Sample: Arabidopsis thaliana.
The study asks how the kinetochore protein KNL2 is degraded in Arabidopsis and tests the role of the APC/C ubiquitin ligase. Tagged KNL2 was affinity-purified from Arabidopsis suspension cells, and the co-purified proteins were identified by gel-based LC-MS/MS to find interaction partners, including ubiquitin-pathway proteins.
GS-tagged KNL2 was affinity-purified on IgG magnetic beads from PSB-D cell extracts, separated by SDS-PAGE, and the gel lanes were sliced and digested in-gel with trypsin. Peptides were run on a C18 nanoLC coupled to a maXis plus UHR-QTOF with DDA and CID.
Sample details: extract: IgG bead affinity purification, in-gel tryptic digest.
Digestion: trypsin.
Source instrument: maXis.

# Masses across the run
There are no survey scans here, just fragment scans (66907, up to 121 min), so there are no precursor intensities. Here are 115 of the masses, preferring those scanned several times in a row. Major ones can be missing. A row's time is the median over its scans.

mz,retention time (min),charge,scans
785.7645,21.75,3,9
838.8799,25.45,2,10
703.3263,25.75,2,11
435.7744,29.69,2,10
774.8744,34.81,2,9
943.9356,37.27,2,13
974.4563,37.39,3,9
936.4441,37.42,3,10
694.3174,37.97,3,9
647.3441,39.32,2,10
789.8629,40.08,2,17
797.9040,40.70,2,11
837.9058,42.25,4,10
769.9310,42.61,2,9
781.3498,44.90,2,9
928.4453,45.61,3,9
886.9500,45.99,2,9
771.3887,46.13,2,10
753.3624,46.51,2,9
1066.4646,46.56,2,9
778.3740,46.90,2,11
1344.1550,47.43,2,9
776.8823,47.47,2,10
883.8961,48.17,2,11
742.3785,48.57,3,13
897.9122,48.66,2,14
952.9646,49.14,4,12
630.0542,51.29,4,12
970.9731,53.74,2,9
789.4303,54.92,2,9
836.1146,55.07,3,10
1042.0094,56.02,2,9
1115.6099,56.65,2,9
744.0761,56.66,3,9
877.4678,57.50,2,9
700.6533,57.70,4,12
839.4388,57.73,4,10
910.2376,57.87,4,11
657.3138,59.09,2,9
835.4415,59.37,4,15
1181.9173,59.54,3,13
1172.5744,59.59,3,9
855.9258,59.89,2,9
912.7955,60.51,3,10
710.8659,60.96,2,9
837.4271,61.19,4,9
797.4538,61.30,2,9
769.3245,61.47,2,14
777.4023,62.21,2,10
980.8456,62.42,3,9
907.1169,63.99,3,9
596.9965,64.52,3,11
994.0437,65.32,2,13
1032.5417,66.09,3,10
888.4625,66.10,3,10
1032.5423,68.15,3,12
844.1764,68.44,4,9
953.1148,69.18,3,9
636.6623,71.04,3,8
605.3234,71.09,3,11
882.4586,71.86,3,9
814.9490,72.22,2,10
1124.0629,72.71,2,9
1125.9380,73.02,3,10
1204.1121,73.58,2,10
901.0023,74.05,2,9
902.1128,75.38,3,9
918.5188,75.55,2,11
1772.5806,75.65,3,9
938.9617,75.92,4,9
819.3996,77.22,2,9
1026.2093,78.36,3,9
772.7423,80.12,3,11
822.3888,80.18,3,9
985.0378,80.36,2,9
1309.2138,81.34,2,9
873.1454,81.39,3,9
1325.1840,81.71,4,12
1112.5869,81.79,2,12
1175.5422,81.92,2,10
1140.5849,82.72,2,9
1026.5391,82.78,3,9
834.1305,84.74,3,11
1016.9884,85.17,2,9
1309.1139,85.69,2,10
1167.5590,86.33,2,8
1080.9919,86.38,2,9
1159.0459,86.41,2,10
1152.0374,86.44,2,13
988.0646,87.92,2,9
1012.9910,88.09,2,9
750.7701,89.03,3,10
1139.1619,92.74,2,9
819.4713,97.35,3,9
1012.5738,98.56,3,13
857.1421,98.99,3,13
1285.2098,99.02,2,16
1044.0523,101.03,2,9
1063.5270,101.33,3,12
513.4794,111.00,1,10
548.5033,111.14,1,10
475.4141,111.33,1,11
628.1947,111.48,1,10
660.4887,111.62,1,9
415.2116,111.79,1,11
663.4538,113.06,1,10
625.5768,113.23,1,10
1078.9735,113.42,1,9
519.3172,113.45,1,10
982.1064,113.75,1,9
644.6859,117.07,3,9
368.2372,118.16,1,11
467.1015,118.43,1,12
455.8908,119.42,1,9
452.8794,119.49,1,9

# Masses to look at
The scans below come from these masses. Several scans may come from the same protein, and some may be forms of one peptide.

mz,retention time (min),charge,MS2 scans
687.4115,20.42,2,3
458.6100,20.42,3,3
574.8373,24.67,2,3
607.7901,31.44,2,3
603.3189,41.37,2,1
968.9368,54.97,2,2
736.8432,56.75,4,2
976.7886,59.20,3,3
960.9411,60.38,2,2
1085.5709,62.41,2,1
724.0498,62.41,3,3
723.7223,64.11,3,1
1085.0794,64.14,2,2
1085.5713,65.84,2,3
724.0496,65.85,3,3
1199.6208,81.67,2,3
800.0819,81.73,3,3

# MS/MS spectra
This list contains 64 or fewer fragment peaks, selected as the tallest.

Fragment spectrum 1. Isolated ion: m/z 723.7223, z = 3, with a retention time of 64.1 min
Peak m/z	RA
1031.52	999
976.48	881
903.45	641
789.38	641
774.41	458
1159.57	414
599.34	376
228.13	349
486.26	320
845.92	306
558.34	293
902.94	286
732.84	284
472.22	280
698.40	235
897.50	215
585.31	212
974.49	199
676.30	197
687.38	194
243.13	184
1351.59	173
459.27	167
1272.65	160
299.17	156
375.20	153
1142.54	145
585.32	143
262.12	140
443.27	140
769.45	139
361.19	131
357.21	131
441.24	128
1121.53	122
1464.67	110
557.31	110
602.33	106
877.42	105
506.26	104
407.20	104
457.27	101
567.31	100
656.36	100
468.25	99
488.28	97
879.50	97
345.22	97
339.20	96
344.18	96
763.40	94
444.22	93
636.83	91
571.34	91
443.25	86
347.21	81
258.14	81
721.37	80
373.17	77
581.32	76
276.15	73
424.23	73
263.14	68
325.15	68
Shortlist:
- LETAAIVAQLQGAESEVNGLR	99%
Interpreted peaks: y10 = 1031.52 | y8 = 903.45 | y7 = 774.41 | y11 = 1159.57 | b6 = 599.34 | b5 = 486.26 | y5 = 558.34 | b7 = 698.40 | b9 = 897.50 | y9 = 974.49 | y6 = 687.38 | b2 = 243.13 | y4 = 459.27 | y12 = 1272.65 | y11-NH3 = 1142.54 | b8 = 769.45 | internal TAAI = 357.21 | internal AQLQ = 441.24 | b5-H2O = 468.25 | b9-H2O = 879.50 | y3 = 345.22 | b3 = 344.18 | y12 2+ = 636.83 | a6 = 571.34 | internal ETAA = 373.17 | b6-H2O = 581.32

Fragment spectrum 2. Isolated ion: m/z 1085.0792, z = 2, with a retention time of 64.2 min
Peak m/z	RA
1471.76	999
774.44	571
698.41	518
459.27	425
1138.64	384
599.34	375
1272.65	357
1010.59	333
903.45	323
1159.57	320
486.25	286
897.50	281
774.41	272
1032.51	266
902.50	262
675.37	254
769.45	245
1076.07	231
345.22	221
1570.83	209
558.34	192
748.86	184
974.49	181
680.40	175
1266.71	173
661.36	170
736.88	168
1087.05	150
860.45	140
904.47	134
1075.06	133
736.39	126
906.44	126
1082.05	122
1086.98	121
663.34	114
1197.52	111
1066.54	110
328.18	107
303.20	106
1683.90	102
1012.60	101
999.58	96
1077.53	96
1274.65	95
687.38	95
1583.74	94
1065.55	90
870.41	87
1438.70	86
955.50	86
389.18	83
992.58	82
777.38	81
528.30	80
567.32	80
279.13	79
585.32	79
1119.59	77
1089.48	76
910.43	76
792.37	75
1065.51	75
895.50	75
Same neutral mass as scan 1, in a different charge state and at about the same time. Shared peaks include that scan's y4, y5, y6, y7, y8, y9, y11 and y12.
Shortlist:
- LETAAIVAQLQGAESEVNGLR	99%
Interpreted peaks: y14 = 1471.76 | b7 = 698.41 | y4 = 459.27 | b11 = 1138.64 | b6 = 599.34 | y12 = 1272.65 | b10 = 1010.59 | y8 = 903.45 | y11 = 1159.57 | b5 = 486.25 | b9 = 897.50 | y7 = 774.41 | b8 = 769.45 | p-H2O 2+ = 1076.07 | y3 = 345.22 | y15 = 1570.83 | y5 = 558.34 | y9 = 974.49 | b7-H2O = 680.40 | b13 = 1266.71 | y14 2+ M+1 = 736.88 | y14 2+ = 736.39 | y16 = 1683.90 | y6 = 687.38 | y19-NH3 2+ = 955.50 | b10-H2O = 992.58

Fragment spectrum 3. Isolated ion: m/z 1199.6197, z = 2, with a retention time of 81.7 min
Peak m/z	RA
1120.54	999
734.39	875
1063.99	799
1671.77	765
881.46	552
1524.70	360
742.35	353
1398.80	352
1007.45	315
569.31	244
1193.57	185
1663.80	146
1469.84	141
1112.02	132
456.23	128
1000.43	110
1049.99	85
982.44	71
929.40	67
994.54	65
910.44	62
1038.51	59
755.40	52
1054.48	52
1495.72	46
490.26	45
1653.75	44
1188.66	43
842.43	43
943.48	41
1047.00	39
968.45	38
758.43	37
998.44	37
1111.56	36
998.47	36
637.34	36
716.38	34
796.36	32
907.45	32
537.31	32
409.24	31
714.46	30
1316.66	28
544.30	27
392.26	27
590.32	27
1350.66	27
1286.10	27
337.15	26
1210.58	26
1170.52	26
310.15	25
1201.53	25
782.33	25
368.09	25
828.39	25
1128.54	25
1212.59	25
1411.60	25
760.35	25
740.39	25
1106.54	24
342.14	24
Shortlist:
- YEYWSSLAPLPFEIVLSAGQK	60%
- another sequence or form	40%
Interpreted peaks: y13 = 1398.80 | y14 = 1469.84 | b7 = 929.40 | y5 = 490.26 | y11 = 1188.66 | y10-H2O 2+ = 537.31 | b10 = 1210.58

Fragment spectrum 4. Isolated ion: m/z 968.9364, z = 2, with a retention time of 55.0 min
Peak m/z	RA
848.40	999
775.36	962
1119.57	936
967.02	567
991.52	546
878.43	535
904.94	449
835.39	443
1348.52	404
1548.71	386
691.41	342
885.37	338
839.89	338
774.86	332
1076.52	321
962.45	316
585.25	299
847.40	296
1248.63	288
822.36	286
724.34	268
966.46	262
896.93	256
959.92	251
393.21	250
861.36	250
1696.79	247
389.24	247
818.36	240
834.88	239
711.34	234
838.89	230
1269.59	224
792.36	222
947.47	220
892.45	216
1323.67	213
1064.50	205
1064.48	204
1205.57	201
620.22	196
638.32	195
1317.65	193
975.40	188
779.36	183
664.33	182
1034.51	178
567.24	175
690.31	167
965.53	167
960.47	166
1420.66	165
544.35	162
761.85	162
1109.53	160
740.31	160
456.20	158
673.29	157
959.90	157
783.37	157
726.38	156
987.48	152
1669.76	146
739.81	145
Shortlist:
- DELDM(+15.99)LQEENDSILEK	90%
Interpreted peaks: b11 = 1348.52 | y9 = 1076.52 | p-H2O 2+ = 959.92 | b7 = 861.36 | y3 = 389.24 | y8 = 947.47 | b5 = 620.22 | y11 = 1317.65

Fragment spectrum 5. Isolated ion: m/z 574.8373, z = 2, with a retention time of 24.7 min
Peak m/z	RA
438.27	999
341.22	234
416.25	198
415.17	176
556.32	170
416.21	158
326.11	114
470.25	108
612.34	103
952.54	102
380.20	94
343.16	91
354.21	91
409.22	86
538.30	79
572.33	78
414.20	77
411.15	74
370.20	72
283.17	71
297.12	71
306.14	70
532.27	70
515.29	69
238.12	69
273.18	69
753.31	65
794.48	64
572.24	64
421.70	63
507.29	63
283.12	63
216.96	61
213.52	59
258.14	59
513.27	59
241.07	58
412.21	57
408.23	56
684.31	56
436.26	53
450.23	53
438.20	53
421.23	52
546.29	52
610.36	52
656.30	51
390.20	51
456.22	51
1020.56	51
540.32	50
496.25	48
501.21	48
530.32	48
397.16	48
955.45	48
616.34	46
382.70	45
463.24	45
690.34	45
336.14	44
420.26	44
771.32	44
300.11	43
Shortlist:
- PVASSAVVPPPK	99%
Interpreted peaks: y4 = 438.27 | y3 = 341.22 | b7 = 612.34 | y10 = 952.54 | y8 = 794.48 | internal VAS = 258.14 | b6 = 513.27 | y4-H2O = 420.26

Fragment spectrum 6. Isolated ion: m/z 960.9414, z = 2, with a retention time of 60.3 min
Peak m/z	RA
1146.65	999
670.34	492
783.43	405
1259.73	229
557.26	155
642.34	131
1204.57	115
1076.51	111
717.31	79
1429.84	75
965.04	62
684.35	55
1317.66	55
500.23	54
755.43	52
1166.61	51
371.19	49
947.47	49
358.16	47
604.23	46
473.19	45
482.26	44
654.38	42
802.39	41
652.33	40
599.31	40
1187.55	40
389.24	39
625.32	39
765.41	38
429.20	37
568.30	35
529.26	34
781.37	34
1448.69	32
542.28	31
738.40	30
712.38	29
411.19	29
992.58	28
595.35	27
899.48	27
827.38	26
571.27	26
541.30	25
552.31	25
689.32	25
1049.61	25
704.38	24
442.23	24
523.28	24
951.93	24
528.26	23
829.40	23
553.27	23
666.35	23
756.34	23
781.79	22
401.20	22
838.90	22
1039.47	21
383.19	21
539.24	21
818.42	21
Against scan 4, the neutral mass is about 15.99 Da lighter. Recurring here: scan 4's y3, y8, y9 and y11. Moved by the same mass: scan 4's b5 to 604.23.
Shortlist:
- DELDMLQEENDSILEK	99%
Interpreted peaks: y10 = 1204.57 | y9 = 1076.51 | b6 = 717.31 | y11 = 1317.66 | y8 = 947.47 | b3 = 358.16 | b5 = 604.23 | b4 = 473.19 | y10-NH3 = 1187.55 | y3 = 389.24 | y12 = 1448.69 | a6 = 689.32 | y6 = 704.38 | p-H2O 2+ = 951.93 | y14 2+ = 838.90 | y7 = 818.42

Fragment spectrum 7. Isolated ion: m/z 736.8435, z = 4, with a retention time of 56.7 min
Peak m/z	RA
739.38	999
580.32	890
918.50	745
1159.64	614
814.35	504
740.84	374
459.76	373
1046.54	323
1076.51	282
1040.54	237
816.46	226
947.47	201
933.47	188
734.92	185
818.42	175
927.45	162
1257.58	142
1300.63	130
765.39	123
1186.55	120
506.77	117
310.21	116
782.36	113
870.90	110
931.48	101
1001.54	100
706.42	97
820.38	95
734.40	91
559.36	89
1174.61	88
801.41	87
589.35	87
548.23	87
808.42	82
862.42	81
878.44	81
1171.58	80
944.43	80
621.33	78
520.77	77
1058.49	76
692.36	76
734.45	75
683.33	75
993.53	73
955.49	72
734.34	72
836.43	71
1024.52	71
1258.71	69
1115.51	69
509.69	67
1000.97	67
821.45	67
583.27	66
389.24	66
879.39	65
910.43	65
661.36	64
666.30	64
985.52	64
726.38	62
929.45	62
Against scan 4, the neutral mass is about 1007.49 Da heavier. Recurring here: scan 4's y3, y8 and y9.
Shortlist:
- DQHEASALRDELDM(+15.99)LQEENDSILEK	90%
Interpreted peaks: b14 2+ = 814.35 | b13 2+ = 740.84 | y9 = 1076.51 | y8 = 947.47 | y7 = 818.42 | y11-NH3 = 1300.63 | y10-H2O = 1186.55 | b15 2+ = 870.90 | y7-NH3 = 801.41 | y5 = 589.35 | y9-H2O = 1058.49 | y3 = 389.24 | y8-H2O = 929.45

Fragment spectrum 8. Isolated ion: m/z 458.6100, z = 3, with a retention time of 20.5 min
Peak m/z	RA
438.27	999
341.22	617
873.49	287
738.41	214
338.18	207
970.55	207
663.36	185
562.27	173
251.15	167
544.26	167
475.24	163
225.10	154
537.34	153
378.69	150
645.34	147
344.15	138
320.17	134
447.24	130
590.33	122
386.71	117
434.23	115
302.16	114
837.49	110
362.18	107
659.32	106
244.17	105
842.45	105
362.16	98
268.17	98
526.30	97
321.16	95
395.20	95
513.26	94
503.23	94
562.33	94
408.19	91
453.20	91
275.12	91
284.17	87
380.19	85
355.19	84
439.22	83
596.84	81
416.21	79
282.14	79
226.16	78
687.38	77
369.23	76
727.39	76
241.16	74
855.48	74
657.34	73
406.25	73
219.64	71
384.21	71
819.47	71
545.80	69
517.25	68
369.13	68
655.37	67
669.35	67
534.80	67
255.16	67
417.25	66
Relative to scan 5, the neutral mass is about 225.15 Da heavier. The peaks in common include scan 5's y3 and y4. Shifted by that mass: scan 5's b6 to 738.41 (b8 here), b7 to 837.49 (b9 here).
Shortlist:
- PKPVASSAVVPPPK	90%
Interpreted peaks: y4 = 438.27 | y3 = 341.22 | b8 = 738.41 | y5 = 537.34 | b9 = 837.49 | y2 = 244.17 | b6-H2O = 562.33 | b2 = 226.16 | y4 2+ = 219.64 | b9-H2O = 819.47

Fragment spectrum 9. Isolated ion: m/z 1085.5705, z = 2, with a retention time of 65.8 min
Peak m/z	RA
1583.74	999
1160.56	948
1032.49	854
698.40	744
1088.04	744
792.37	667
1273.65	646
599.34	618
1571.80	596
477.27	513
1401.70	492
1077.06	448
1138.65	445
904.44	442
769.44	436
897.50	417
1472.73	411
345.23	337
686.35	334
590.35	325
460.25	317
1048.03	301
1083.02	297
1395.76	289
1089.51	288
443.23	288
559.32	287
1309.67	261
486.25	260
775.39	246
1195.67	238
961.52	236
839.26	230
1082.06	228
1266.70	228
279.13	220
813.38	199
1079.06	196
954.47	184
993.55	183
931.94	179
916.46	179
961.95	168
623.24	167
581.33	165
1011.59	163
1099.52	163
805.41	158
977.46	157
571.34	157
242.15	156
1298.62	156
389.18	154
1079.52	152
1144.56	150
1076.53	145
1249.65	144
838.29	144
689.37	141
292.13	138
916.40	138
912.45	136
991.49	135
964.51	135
Compared with scan 1, this peptide measures about 0.98 Da heavier. Shared peaks include that scan's b5, b6, b7, b8, b9 and y3. Moved by the same mass: scan 1's y4 to 460.25, y5 to 559.32, y7 to 775.39, y8 to 904.44, y10 to 1032.49.
Shortlist:
- LETAAIVAQLQGAESEVN(+0.98)GLR	98%
Interpreted peaks: y11 = 1160.56 | y10 = 1032.49 | b7 = 698.40 | y12 = 1273.65 | b6 = 599.34 | y15 = 1571.80 | y13 = 1401.70 | p-NH3 2+ = 1077.06 | b11 = 1138.65 | y8 = 904.44 | b8 = 769.44 | b9 = 897.50 | y14 = 1472.73 | y3 = 345.23 | y4 = 460.25 | b14 = 1395.76 | y4-NH3 = 443.23 | y5 = 559.32 | b5 = 486.25 | y7 = 775.39 | b12 = 1195.67 | b13 = 1266.70 | b10-NH3 = 993.55 | b6-H2O = 581.33 | internal QL = 242.15 | y19 2+ = 964.51

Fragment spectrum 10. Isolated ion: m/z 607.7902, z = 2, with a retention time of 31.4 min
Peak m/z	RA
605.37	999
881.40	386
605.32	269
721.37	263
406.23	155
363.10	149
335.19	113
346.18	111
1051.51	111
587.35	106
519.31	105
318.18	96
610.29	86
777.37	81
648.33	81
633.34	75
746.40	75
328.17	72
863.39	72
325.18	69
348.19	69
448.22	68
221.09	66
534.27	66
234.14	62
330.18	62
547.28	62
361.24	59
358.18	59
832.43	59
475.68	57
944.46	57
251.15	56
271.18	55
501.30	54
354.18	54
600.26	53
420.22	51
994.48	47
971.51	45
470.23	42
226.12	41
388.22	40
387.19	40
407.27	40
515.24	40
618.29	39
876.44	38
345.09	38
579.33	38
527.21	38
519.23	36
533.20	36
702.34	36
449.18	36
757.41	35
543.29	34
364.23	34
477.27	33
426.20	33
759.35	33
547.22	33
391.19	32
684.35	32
Shortlist:
- YGIC(+57.02)SDIATSK	99%
Interpreted peaks: y8 = 881.40 | y7 = 721.37 | y4 = 406.23 | internal C(+57.02)SD = 363.10 | y3 = 335.19 | y10 = 1051.51 | y5 = 519.31 | y8-H2O = 863.39 | b2 = 221.09 | y2 = 234.14 | y5-H2O = 501.30 | y9 = 994.48 | y4-H2O = 388.22 | internal SDIA = 387.19 | internal C(+57.02)SD-H2O = 345.09

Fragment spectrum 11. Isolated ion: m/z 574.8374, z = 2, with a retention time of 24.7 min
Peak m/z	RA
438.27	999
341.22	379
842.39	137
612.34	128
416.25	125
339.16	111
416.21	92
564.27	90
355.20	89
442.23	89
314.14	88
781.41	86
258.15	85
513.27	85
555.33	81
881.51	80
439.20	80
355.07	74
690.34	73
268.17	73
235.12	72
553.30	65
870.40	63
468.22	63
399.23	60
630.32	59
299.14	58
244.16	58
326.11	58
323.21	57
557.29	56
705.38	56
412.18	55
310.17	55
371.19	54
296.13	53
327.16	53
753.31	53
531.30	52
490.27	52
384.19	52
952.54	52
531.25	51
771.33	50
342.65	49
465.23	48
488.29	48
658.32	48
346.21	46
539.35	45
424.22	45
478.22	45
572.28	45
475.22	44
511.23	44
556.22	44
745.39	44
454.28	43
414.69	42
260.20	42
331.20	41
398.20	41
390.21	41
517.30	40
Same precursor as scan 5 and at about the same time. Recurring here: that scan's b6, b7, y3, y4 and y10.
Shortlist:
- PVASSAVVPPPK	99%
Interpreted peaks: y4 = 438.27 | y3 = 341.22 | b7 = 612.34 | b4 = 355.20 | b5 = 442.23 | internal VAS = 258.15 | b6 = 513.27 | y9 = 881.51 | b3 = 268.17 | y2 = 244.16 | y3-H2O = 323.21 | y10 = 952.54 | b5-H2O = 424.22 | y11-H2O 2+ = 517.30

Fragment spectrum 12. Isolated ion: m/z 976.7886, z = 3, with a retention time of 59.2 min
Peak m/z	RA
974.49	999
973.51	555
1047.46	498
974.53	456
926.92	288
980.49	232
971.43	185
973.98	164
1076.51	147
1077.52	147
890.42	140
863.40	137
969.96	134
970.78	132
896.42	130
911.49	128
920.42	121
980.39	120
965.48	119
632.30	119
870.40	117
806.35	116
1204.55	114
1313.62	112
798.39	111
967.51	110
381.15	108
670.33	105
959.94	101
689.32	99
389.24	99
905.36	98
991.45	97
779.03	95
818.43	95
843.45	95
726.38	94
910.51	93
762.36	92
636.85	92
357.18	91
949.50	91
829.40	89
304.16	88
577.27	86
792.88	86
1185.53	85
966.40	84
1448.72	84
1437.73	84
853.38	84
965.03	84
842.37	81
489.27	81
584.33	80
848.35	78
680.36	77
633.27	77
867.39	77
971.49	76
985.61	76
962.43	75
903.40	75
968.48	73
Against scan 7, this peptide measures about 16.00 Da lighter. Recurring here: scan 7's y3, y7 and y9. Shifted by that mass, divided by the ion's charge: scan 7's b14 2+ to 806.35.
Shortlist:
- DQHEASALRDELDMLQEENDSILEK	90%
Interpreted peaks: b18-NH3 2+ = 1047.46 | b16 2+ = 926.92 | y9 = 1076.51 | y9 M+1 = 1077.52 | p-H2O 3+ = 970.78 | b14 2+ = 806.35 | b3 = 381.15 | y3 = 389.24 | b17 2+ = 991.45 | y7 = 818.43

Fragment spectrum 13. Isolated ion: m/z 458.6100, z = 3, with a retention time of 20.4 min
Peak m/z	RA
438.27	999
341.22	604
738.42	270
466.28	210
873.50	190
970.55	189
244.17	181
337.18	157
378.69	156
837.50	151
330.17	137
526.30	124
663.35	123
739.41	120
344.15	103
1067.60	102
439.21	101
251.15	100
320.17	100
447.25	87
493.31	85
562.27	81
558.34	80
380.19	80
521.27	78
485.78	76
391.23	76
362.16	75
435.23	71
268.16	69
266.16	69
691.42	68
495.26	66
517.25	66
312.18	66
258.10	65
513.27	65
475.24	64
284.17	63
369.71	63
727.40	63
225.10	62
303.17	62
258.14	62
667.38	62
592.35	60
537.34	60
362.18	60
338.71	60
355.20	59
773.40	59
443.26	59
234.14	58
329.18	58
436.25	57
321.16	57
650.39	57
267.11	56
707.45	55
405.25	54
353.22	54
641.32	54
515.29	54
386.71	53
Same precursor as scan 8 and at about the same time. Shared peaks include scan 8's b8, y2, y3, y4 and y5.
Shortlist:
- PKPVASSAVVPPPK	99%
Interpreted peaks: y4 = 438.27 | y3 = 341.22 | b8 = 738.42 | y2 = 244.17 | b5 = 493.31 | internal VPPP = 391.23 | internal PVA = 268.16 | internal PVASSA = 513.27 | b8 2+ = 369.71 | b7 = 667.38 | y5 = 537.34 | internal PVAS = 355.20 | y7 = 707.45 | b4-NH3 = 405.25

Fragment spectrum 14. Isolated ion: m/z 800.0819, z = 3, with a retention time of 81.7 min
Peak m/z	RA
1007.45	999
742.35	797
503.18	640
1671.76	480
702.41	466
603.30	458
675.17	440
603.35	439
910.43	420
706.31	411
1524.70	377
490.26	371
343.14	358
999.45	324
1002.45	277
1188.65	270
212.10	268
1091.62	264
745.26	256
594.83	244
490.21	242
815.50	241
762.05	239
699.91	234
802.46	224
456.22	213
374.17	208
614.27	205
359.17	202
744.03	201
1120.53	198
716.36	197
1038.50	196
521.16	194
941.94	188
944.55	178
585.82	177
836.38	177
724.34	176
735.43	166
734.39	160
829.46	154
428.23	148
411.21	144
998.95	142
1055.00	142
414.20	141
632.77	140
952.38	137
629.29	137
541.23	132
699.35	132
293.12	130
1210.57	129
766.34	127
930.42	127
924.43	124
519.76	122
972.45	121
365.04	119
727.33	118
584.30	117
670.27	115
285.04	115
Shortlist:
- YEYWSSLAPLPFEIVLSAGQK	99%
Interpreted peaks: y7 = 702.41 | y6 = 603.35 | y5 = 490.26 | y11 = 1188.65 | y10 = 1091.62 | y11 2+ = 594.83 | y8 = 815.50 | y13 2+ = 699.91 | y9 = 944.55 | y11-H2O 2+ = 585.82 | y14 2+ = 735.43 | b2 = 293.12 | b10 = 1210.57

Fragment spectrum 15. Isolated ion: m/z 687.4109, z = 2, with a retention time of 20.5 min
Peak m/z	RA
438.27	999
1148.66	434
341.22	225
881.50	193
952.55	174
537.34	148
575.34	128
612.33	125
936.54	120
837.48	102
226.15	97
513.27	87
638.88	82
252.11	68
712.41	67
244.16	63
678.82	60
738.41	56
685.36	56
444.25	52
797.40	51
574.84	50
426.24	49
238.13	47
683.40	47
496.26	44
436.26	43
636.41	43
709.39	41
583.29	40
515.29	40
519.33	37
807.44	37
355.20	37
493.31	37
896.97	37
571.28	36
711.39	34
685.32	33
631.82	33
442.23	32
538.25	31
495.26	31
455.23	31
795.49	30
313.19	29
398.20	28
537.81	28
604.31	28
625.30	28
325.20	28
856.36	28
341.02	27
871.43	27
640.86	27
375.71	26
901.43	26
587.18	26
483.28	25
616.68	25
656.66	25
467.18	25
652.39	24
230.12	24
The same neutral mass as scan 8, in a different charge state and at about the same time. Shared peaks include that scan's b2, b8, b9, y2, y3, y4 and y5.
Shortlist:
- PKPVASSAVVPPPK	99%
Interpreted peaks: y4 = 438.27 | y12 = 1148.66 | y3 = 341.22 | y9 = 881.50 | y10 = 952.55 | y5 = 537.34 | b10 = 936.54 | b9 = 837.48 | b2 = 226.15 | internal PVASSA = 513.27 | y13 2+ = 638.88 | y2 = 244.16 | b8 = 738.41 | y12 2+ = 574.84 | y6 = 636.41 | internal PVAS = 355.20 | b5 = 493.31 | internal PVASS = 442.23

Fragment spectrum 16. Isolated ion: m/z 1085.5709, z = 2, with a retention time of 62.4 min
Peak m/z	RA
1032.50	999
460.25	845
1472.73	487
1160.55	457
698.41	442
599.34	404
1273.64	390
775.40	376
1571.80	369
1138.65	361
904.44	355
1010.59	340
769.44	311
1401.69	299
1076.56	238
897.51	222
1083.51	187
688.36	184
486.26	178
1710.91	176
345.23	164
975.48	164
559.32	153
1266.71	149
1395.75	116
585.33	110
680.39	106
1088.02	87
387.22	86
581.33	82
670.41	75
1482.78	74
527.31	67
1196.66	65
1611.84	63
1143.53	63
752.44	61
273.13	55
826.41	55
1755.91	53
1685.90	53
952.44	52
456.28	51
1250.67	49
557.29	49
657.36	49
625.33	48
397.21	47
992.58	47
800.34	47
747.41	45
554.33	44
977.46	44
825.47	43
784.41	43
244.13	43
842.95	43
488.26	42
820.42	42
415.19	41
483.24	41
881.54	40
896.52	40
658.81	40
The same precursor as scan 9, but 3 min earlier. Recurring here: that scan's y7, y8, y10, y11, y12, y13, y14 and y15.
Shortlist:
- LETAAIVAQLQGAESEVN(+0.98)GLR	99%
Interpreted peaks: y10 = 1032.50 | y4 = 460.25 | y14 = 1472.73 | y11 = 1160.55 | b7 = 698.41 | b6 = 599.34 | y12 = 1273.64 | y7 = 775.40 | y15 = 1571.80 | b11 = 1138.65 | y8 = 904.44 | b10 = 1010.59 | b8 = 769.44 | y13 = 1401.69 | p-H2O 2+ = 1076.56 | b9 = 897.51 | y6 = 688.36 | b5 = 486.26 | b17 = 1710.91 | y3 = 345.23 | y9 = 975.48 | y5 = 559.32 | b13 = 1266.71 | b14 = 1395.75 | b7-H2O = 680.39 | b6-H2O = 581.33 | a7 = 670.41 | b15 = 1482.78 | b16 = 1611.84 | y11-NH3 = 1143.53 | y17 = 1755.91 | b4-H2O = 397.21 | b10-H2O = 992.58 | y16 2+ = 842.95

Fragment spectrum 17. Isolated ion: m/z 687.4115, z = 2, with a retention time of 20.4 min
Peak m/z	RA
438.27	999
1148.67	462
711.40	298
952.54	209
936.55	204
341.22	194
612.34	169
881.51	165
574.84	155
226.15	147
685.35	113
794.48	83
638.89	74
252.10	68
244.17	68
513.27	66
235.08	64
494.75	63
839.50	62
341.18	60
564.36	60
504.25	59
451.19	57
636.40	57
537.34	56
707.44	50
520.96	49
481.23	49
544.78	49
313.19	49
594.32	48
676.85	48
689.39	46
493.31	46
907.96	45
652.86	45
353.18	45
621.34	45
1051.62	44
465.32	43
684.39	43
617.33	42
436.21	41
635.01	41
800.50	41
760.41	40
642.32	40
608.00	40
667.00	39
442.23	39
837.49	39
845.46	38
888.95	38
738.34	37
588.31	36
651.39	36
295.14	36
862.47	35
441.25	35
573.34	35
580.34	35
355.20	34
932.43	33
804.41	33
Same neutral mass as scan 8, at another charge and at about the same time. The peaks in common include that scan's b2, b9, y2, y3, y4 and y5.
Shortlist:
- PKPVASSAVVPPPK	99%
Interpreted peaks: y4 = 438.27 | y12 = 1148.67 | y10 = 952.54 | b10 = 936.55 | y3 = 341.22 | y9 = 881.51 | y12 2+ = 574.84 | b2 = 226.15 | y8 = 794.48 | y13 2+ = 638.89 | y2 = 244.17 | internal PVASSA = 513.27 | y6 = 636.40 | y5 = 537.34 | y7 = 707.44 | b5 = 493.31 | y11 = 1051.62 | a5 = 465.32 | internal PVASS = 442.23 | b9 = 837.49 | y9 2+ = 441.25 | b6 = 580.34 | internal PVAS = 355.20

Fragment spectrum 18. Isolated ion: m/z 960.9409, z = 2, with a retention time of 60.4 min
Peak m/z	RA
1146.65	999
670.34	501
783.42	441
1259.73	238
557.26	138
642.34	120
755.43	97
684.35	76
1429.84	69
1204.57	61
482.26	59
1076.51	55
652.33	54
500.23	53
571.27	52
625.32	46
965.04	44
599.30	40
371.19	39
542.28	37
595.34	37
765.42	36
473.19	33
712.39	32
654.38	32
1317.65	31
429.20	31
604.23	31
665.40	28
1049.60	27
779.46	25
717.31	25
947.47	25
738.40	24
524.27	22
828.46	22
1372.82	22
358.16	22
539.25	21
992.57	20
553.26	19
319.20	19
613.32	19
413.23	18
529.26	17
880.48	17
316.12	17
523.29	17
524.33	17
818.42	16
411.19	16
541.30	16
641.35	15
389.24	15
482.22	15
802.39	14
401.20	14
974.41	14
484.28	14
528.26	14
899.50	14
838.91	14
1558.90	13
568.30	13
The same precursor as scan 6 and at about the same time. The peaks in common include scan 6's b6, y3, y7, y8, y9, y10, y11 and y14 2+.
Shortlist:
- DELDMLQEENDSILEK	90%
Interpreted peaks: y10 = 1204.57 | y9 = 1076.51 | b4 = 473.19 | y11 = 1317.65 | b5 = 604.23 | b6 = 717.31 | y8 = 947.47 | b3 = 358.16 | y7 = 818.42 | y3 = 389.24 | b8 = 974.41 | y14 2+ = 838.91

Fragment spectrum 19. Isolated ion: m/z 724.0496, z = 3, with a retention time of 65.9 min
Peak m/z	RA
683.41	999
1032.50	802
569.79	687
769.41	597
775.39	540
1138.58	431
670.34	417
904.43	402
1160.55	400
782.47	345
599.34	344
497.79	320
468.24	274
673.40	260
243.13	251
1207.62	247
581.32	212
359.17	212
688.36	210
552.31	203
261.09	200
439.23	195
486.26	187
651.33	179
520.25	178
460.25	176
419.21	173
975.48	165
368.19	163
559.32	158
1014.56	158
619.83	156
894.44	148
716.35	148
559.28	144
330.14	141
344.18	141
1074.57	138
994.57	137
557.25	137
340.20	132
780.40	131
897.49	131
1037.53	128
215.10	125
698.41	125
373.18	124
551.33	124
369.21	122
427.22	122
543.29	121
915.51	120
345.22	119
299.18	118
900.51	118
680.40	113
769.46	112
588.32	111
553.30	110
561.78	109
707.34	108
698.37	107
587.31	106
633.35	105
Same neutral mass as scan 16, in a different charge state, but 3 min later. Shared peaks include scan 16's y4, y5, y6, y7, y8, y9, y10 and y11.
Shortlist:
- LETAAIVAQLQGAESEVN(+0.98)GLR	99%
Interpreted peaks: y10 = 1032.50 | y7 = 775.39 | y8 = 904.43 | y11 = 1160.55 | b6 = 599.34 | b5-H2O = 468.24 | b2 = 243.13 | b6-H2O = 581.32 | y6 = 688.36 | b5 = 486.26 | y4 = 460.25 | y9 = 975.48 | y5 = 559.32 | b3 = 344.18 | b7 = 698.41 | y3 = 345.22 | b7-H2O = 680.40

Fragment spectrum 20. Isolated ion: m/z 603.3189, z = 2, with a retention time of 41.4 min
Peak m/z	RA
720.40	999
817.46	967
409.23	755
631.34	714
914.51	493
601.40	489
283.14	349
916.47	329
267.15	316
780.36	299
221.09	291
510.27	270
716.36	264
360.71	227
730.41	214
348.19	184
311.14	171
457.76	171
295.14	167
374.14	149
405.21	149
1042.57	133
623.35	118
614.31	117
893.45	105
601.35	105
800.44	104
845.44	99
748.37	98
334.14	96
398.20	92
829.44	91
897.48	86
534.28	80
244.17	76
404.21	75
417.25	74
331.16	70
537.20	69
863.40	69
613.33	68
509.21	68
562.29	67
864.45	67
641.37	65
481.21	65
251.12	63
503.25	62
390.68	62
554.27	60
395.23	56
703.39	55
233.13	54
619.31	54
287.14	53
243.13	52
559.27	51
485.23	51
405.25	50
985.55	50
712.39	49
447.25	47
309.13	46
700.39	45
Shortlist:
- YGAPPPLSFTR	99%
Interpreted peaks: y6 = 720.40 | y7 = 817.46 | y7 2+ = 409.23 | y8 = 914.51 | b2 = 221.09 | y4 = 510.27 | y6 2+ = 360.71 | y8 2+ = 457.76 | y10 = 1042.57 | y5 = 623.35 | y7-NH3 = 800.44 | y8-NH3 = 897.48 | internal PPLS = 395.23 | internal PPPL = 405.25 | y9 = 985.55

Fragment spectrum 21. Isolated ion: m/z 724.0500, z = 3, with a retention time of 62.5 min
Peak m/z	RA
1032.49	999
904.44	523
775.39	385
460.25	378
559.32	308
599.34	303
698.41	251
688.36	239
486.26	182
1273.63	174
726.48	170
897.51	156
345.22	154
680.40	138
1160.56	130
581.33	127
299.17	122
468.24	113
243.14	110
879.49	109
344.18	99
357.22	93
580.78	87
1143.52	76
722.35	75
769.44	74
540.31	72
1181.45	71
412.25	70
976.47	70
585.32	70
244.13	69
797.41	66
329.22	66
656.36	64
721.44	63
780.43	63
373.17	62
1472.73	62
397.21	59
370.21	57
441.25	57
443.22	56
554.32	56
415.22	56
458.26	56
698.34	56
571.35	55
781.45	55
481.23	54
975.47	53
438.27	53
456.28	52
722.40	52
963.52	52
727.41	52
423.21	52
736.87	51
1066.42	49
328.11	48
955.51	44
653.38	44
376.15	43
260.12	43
Same neutral mass as scan 16, in a different charge state and at about the same time. Shared peaks include that scan's y6, y7, y8, y9, y10, y11, y12 and y14.
Shortlist:
- LETAAIVAQLQGAESEVN(+0.98)GLR	99%
Interpreted peaks: y10 = 1032.49 | y8 = 904.44 | y7 = 775.39 | y4 = 460.25 | y5 = 559.32 | b6 = 599.34 | b7 = 698.41 | y6 = 688.36 | b5 = 486.26 | y12 = 1273.63 | b9 = 897.51 | y3 = 345.22 | b7-H2O = 680.40 | y11 = 1160.56 | b6-H2O = 581.33 | internal VAQ = 299.17 | b5-H2O = 468.24 | b2 = 243.14 | b9-H2O = 879.49 | b3 = 344.18 | y11 2+ = 580.78 | y11-NH3 = 1143.52 | b8 = 769.44 | internal IVAQ = 412.25 | internal TAA = 244.13 | internal ETAA = 373.17 | y14 = 1472.73 | b4-H2O = 397.21 | internal QLQ = 370.21 | y4-NH3 = 443.22 | b4 = 415.22 | a5 = 458.26 | a6 = 571.35 | y9 = 975.47 | y14 2+ = 736.87

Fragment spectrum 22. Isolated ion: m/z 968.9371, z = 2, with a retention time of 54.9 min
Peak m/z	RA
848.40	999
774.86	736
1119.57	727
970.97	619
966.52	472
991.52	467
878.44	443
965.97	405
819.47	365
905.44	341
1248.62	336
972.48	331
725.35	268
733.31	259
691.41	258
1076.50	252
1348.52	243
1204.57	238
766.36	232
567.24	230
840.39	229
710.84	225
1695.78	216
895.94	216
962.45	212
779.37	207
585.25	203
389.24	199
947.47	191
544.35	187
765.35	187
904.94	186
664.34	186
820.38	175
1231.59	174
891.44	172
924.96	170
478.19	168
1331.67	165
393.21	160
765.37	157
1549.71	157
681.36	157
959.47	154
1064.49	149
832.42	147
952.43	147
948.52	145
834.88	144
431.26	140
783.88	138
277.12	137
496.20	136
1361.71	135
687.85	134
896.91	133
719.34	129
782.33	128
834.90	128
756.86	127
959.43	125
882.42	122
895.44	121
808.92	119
Same precursor as scan 4 and at about the same time. Shared peaks include scan 4's b11, y3, y8 and y9.
Shortlist:
- DELDM(+15.99)LQEENDSILEK	90%
Interpreted peaks: b6 = 733.31 | y9 = 1076.50 | b11 = 1348.52 | y10 = 1204.57 | y3 = 389.24 | y8 = 947.47

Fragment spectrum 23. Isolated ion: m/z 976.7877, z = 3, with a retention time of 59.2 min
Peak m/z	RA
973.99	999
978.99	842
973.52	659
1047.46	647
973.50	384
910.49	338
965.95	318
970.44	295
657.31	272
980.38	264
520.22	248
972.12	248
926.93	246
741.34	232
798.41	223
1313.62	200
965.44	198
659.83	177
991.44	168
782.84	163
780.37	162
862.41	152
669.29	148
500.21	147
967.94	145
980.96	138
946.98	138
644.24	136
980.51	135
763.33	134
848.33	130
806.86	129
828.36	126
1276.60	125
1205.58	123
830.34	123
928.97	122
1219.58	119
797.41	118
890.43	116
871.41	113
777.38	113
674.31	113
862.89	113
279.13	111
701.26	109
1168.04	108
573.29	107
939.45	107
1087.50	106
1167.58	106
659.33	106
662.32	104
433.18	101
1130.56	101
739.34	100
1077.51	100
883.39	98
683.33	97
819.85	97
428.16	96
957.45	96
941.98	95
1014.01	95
Shortlist:
- DQHEASALRDELDMLQEENDSILEK	60%
- another sequence or form	40%
Interpreted peaks: b18-NH3 2+ = 1047.46 | b16 2+ = 926.93 | b17 2+ = 991.44 | b12-H2O 2+ = 674.31 | b15 2+ = 862.89 | y11 2+ = 659.33 | b12 2+ = 683.33

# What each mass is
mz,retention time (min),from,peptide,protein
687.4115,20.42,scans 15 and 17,PKPVASSAVVPPPK,Uncharacterized protein T31B5_80 (Q9LYV0)
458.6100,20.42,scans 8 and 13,PKPVASSAVVPPPK,Uncharacterized protein T31B5_80 (Q9LYV0)
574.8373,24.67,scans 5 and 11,PVASSAVVPPPK,Uncharacterized protein T31B5_80 (Q9LYV0)
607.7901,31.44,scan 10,YGIC(+57.02)SDIATSK,Uncharacterized protein T31B5_80 (Q9LYV0)
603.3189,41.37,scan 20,YGAPPPLSFTR,Uncharacterized protein T31B5_80 (Q9LYV0)
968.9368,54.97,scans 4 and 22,DELDM(+15.99)LQEENDSILEK,Uncharacterized protein T31B5_80 (Q9LYV0)
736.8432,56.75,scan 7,DQHEASALRDELDM(+15.99)LQEENDSILEK,Uncharacterized protein T31B5_80 (Q9LYV0)
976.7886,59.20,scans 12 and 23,DQHEASALRDELDMLQEENDSILEK,Uncharacterized protein T31B5_80 (Q9LYV0)
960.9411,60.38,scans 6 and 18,DELDMLQEENDSILEK,Uncharacterized protein T31B5_80 (Q9LYV0)
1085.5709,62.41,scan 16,LETAAIVAQLQGAESEVN(+0.98)GLR,Uncharacterized protein T31B5_80 (Q9LYV0)
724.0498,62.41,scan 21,LETAAIVAQLQGAESEVN(+0.98)GLR,Uncharacterized protein T31B5_80 (Q9LYV0)
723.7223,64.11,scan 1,LETAAIVAQLQGAESEVNGLR,Uncharacterized protein T31B5_80 (Q9LYV0)
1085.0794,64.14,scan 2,LETAAIVAQLQGAESEVNGLR,Uncharacterized protein T31B5_80 (Q9LYV0)
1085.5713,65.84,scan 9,LETAAIVAQLQGAESEVN(+0.98)GLR,Uncharacterized protein T31B5_80 (Q9LYV0)
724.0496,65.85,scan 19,LETAAIVAQLQGAESEVN(+0.98)GLR,Uncharacterized protein T31B5_80 (Q9LYV0)
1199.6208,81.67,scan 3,YEYWSSLAPLPFEIVLSAGQK (uncertain),"Uncharacterized protein T31B5_80 (Q9LYV0), if the peptide is right"
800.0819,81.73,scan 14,YEYWSSLAPLPFEIVLSAGQK,Uncharacterized protein T31B5_80 (Q9LYV0)

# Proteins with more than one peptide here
- Scans 1, 2, 4, 5, 6, 7, 8, 9, 10, 11, 12, 13, 14, 15, 16, 17, 18, 19, 20, 21 and 22: 8 peptides of Uncharacterized protein T31B5_80 (T31B5_80, Q9LYV0). These scans cover residues 94-104, 113-126, 186-210, 286-306 and 339-370 of its 576 residues. Scans 3 and 23 may belong here too.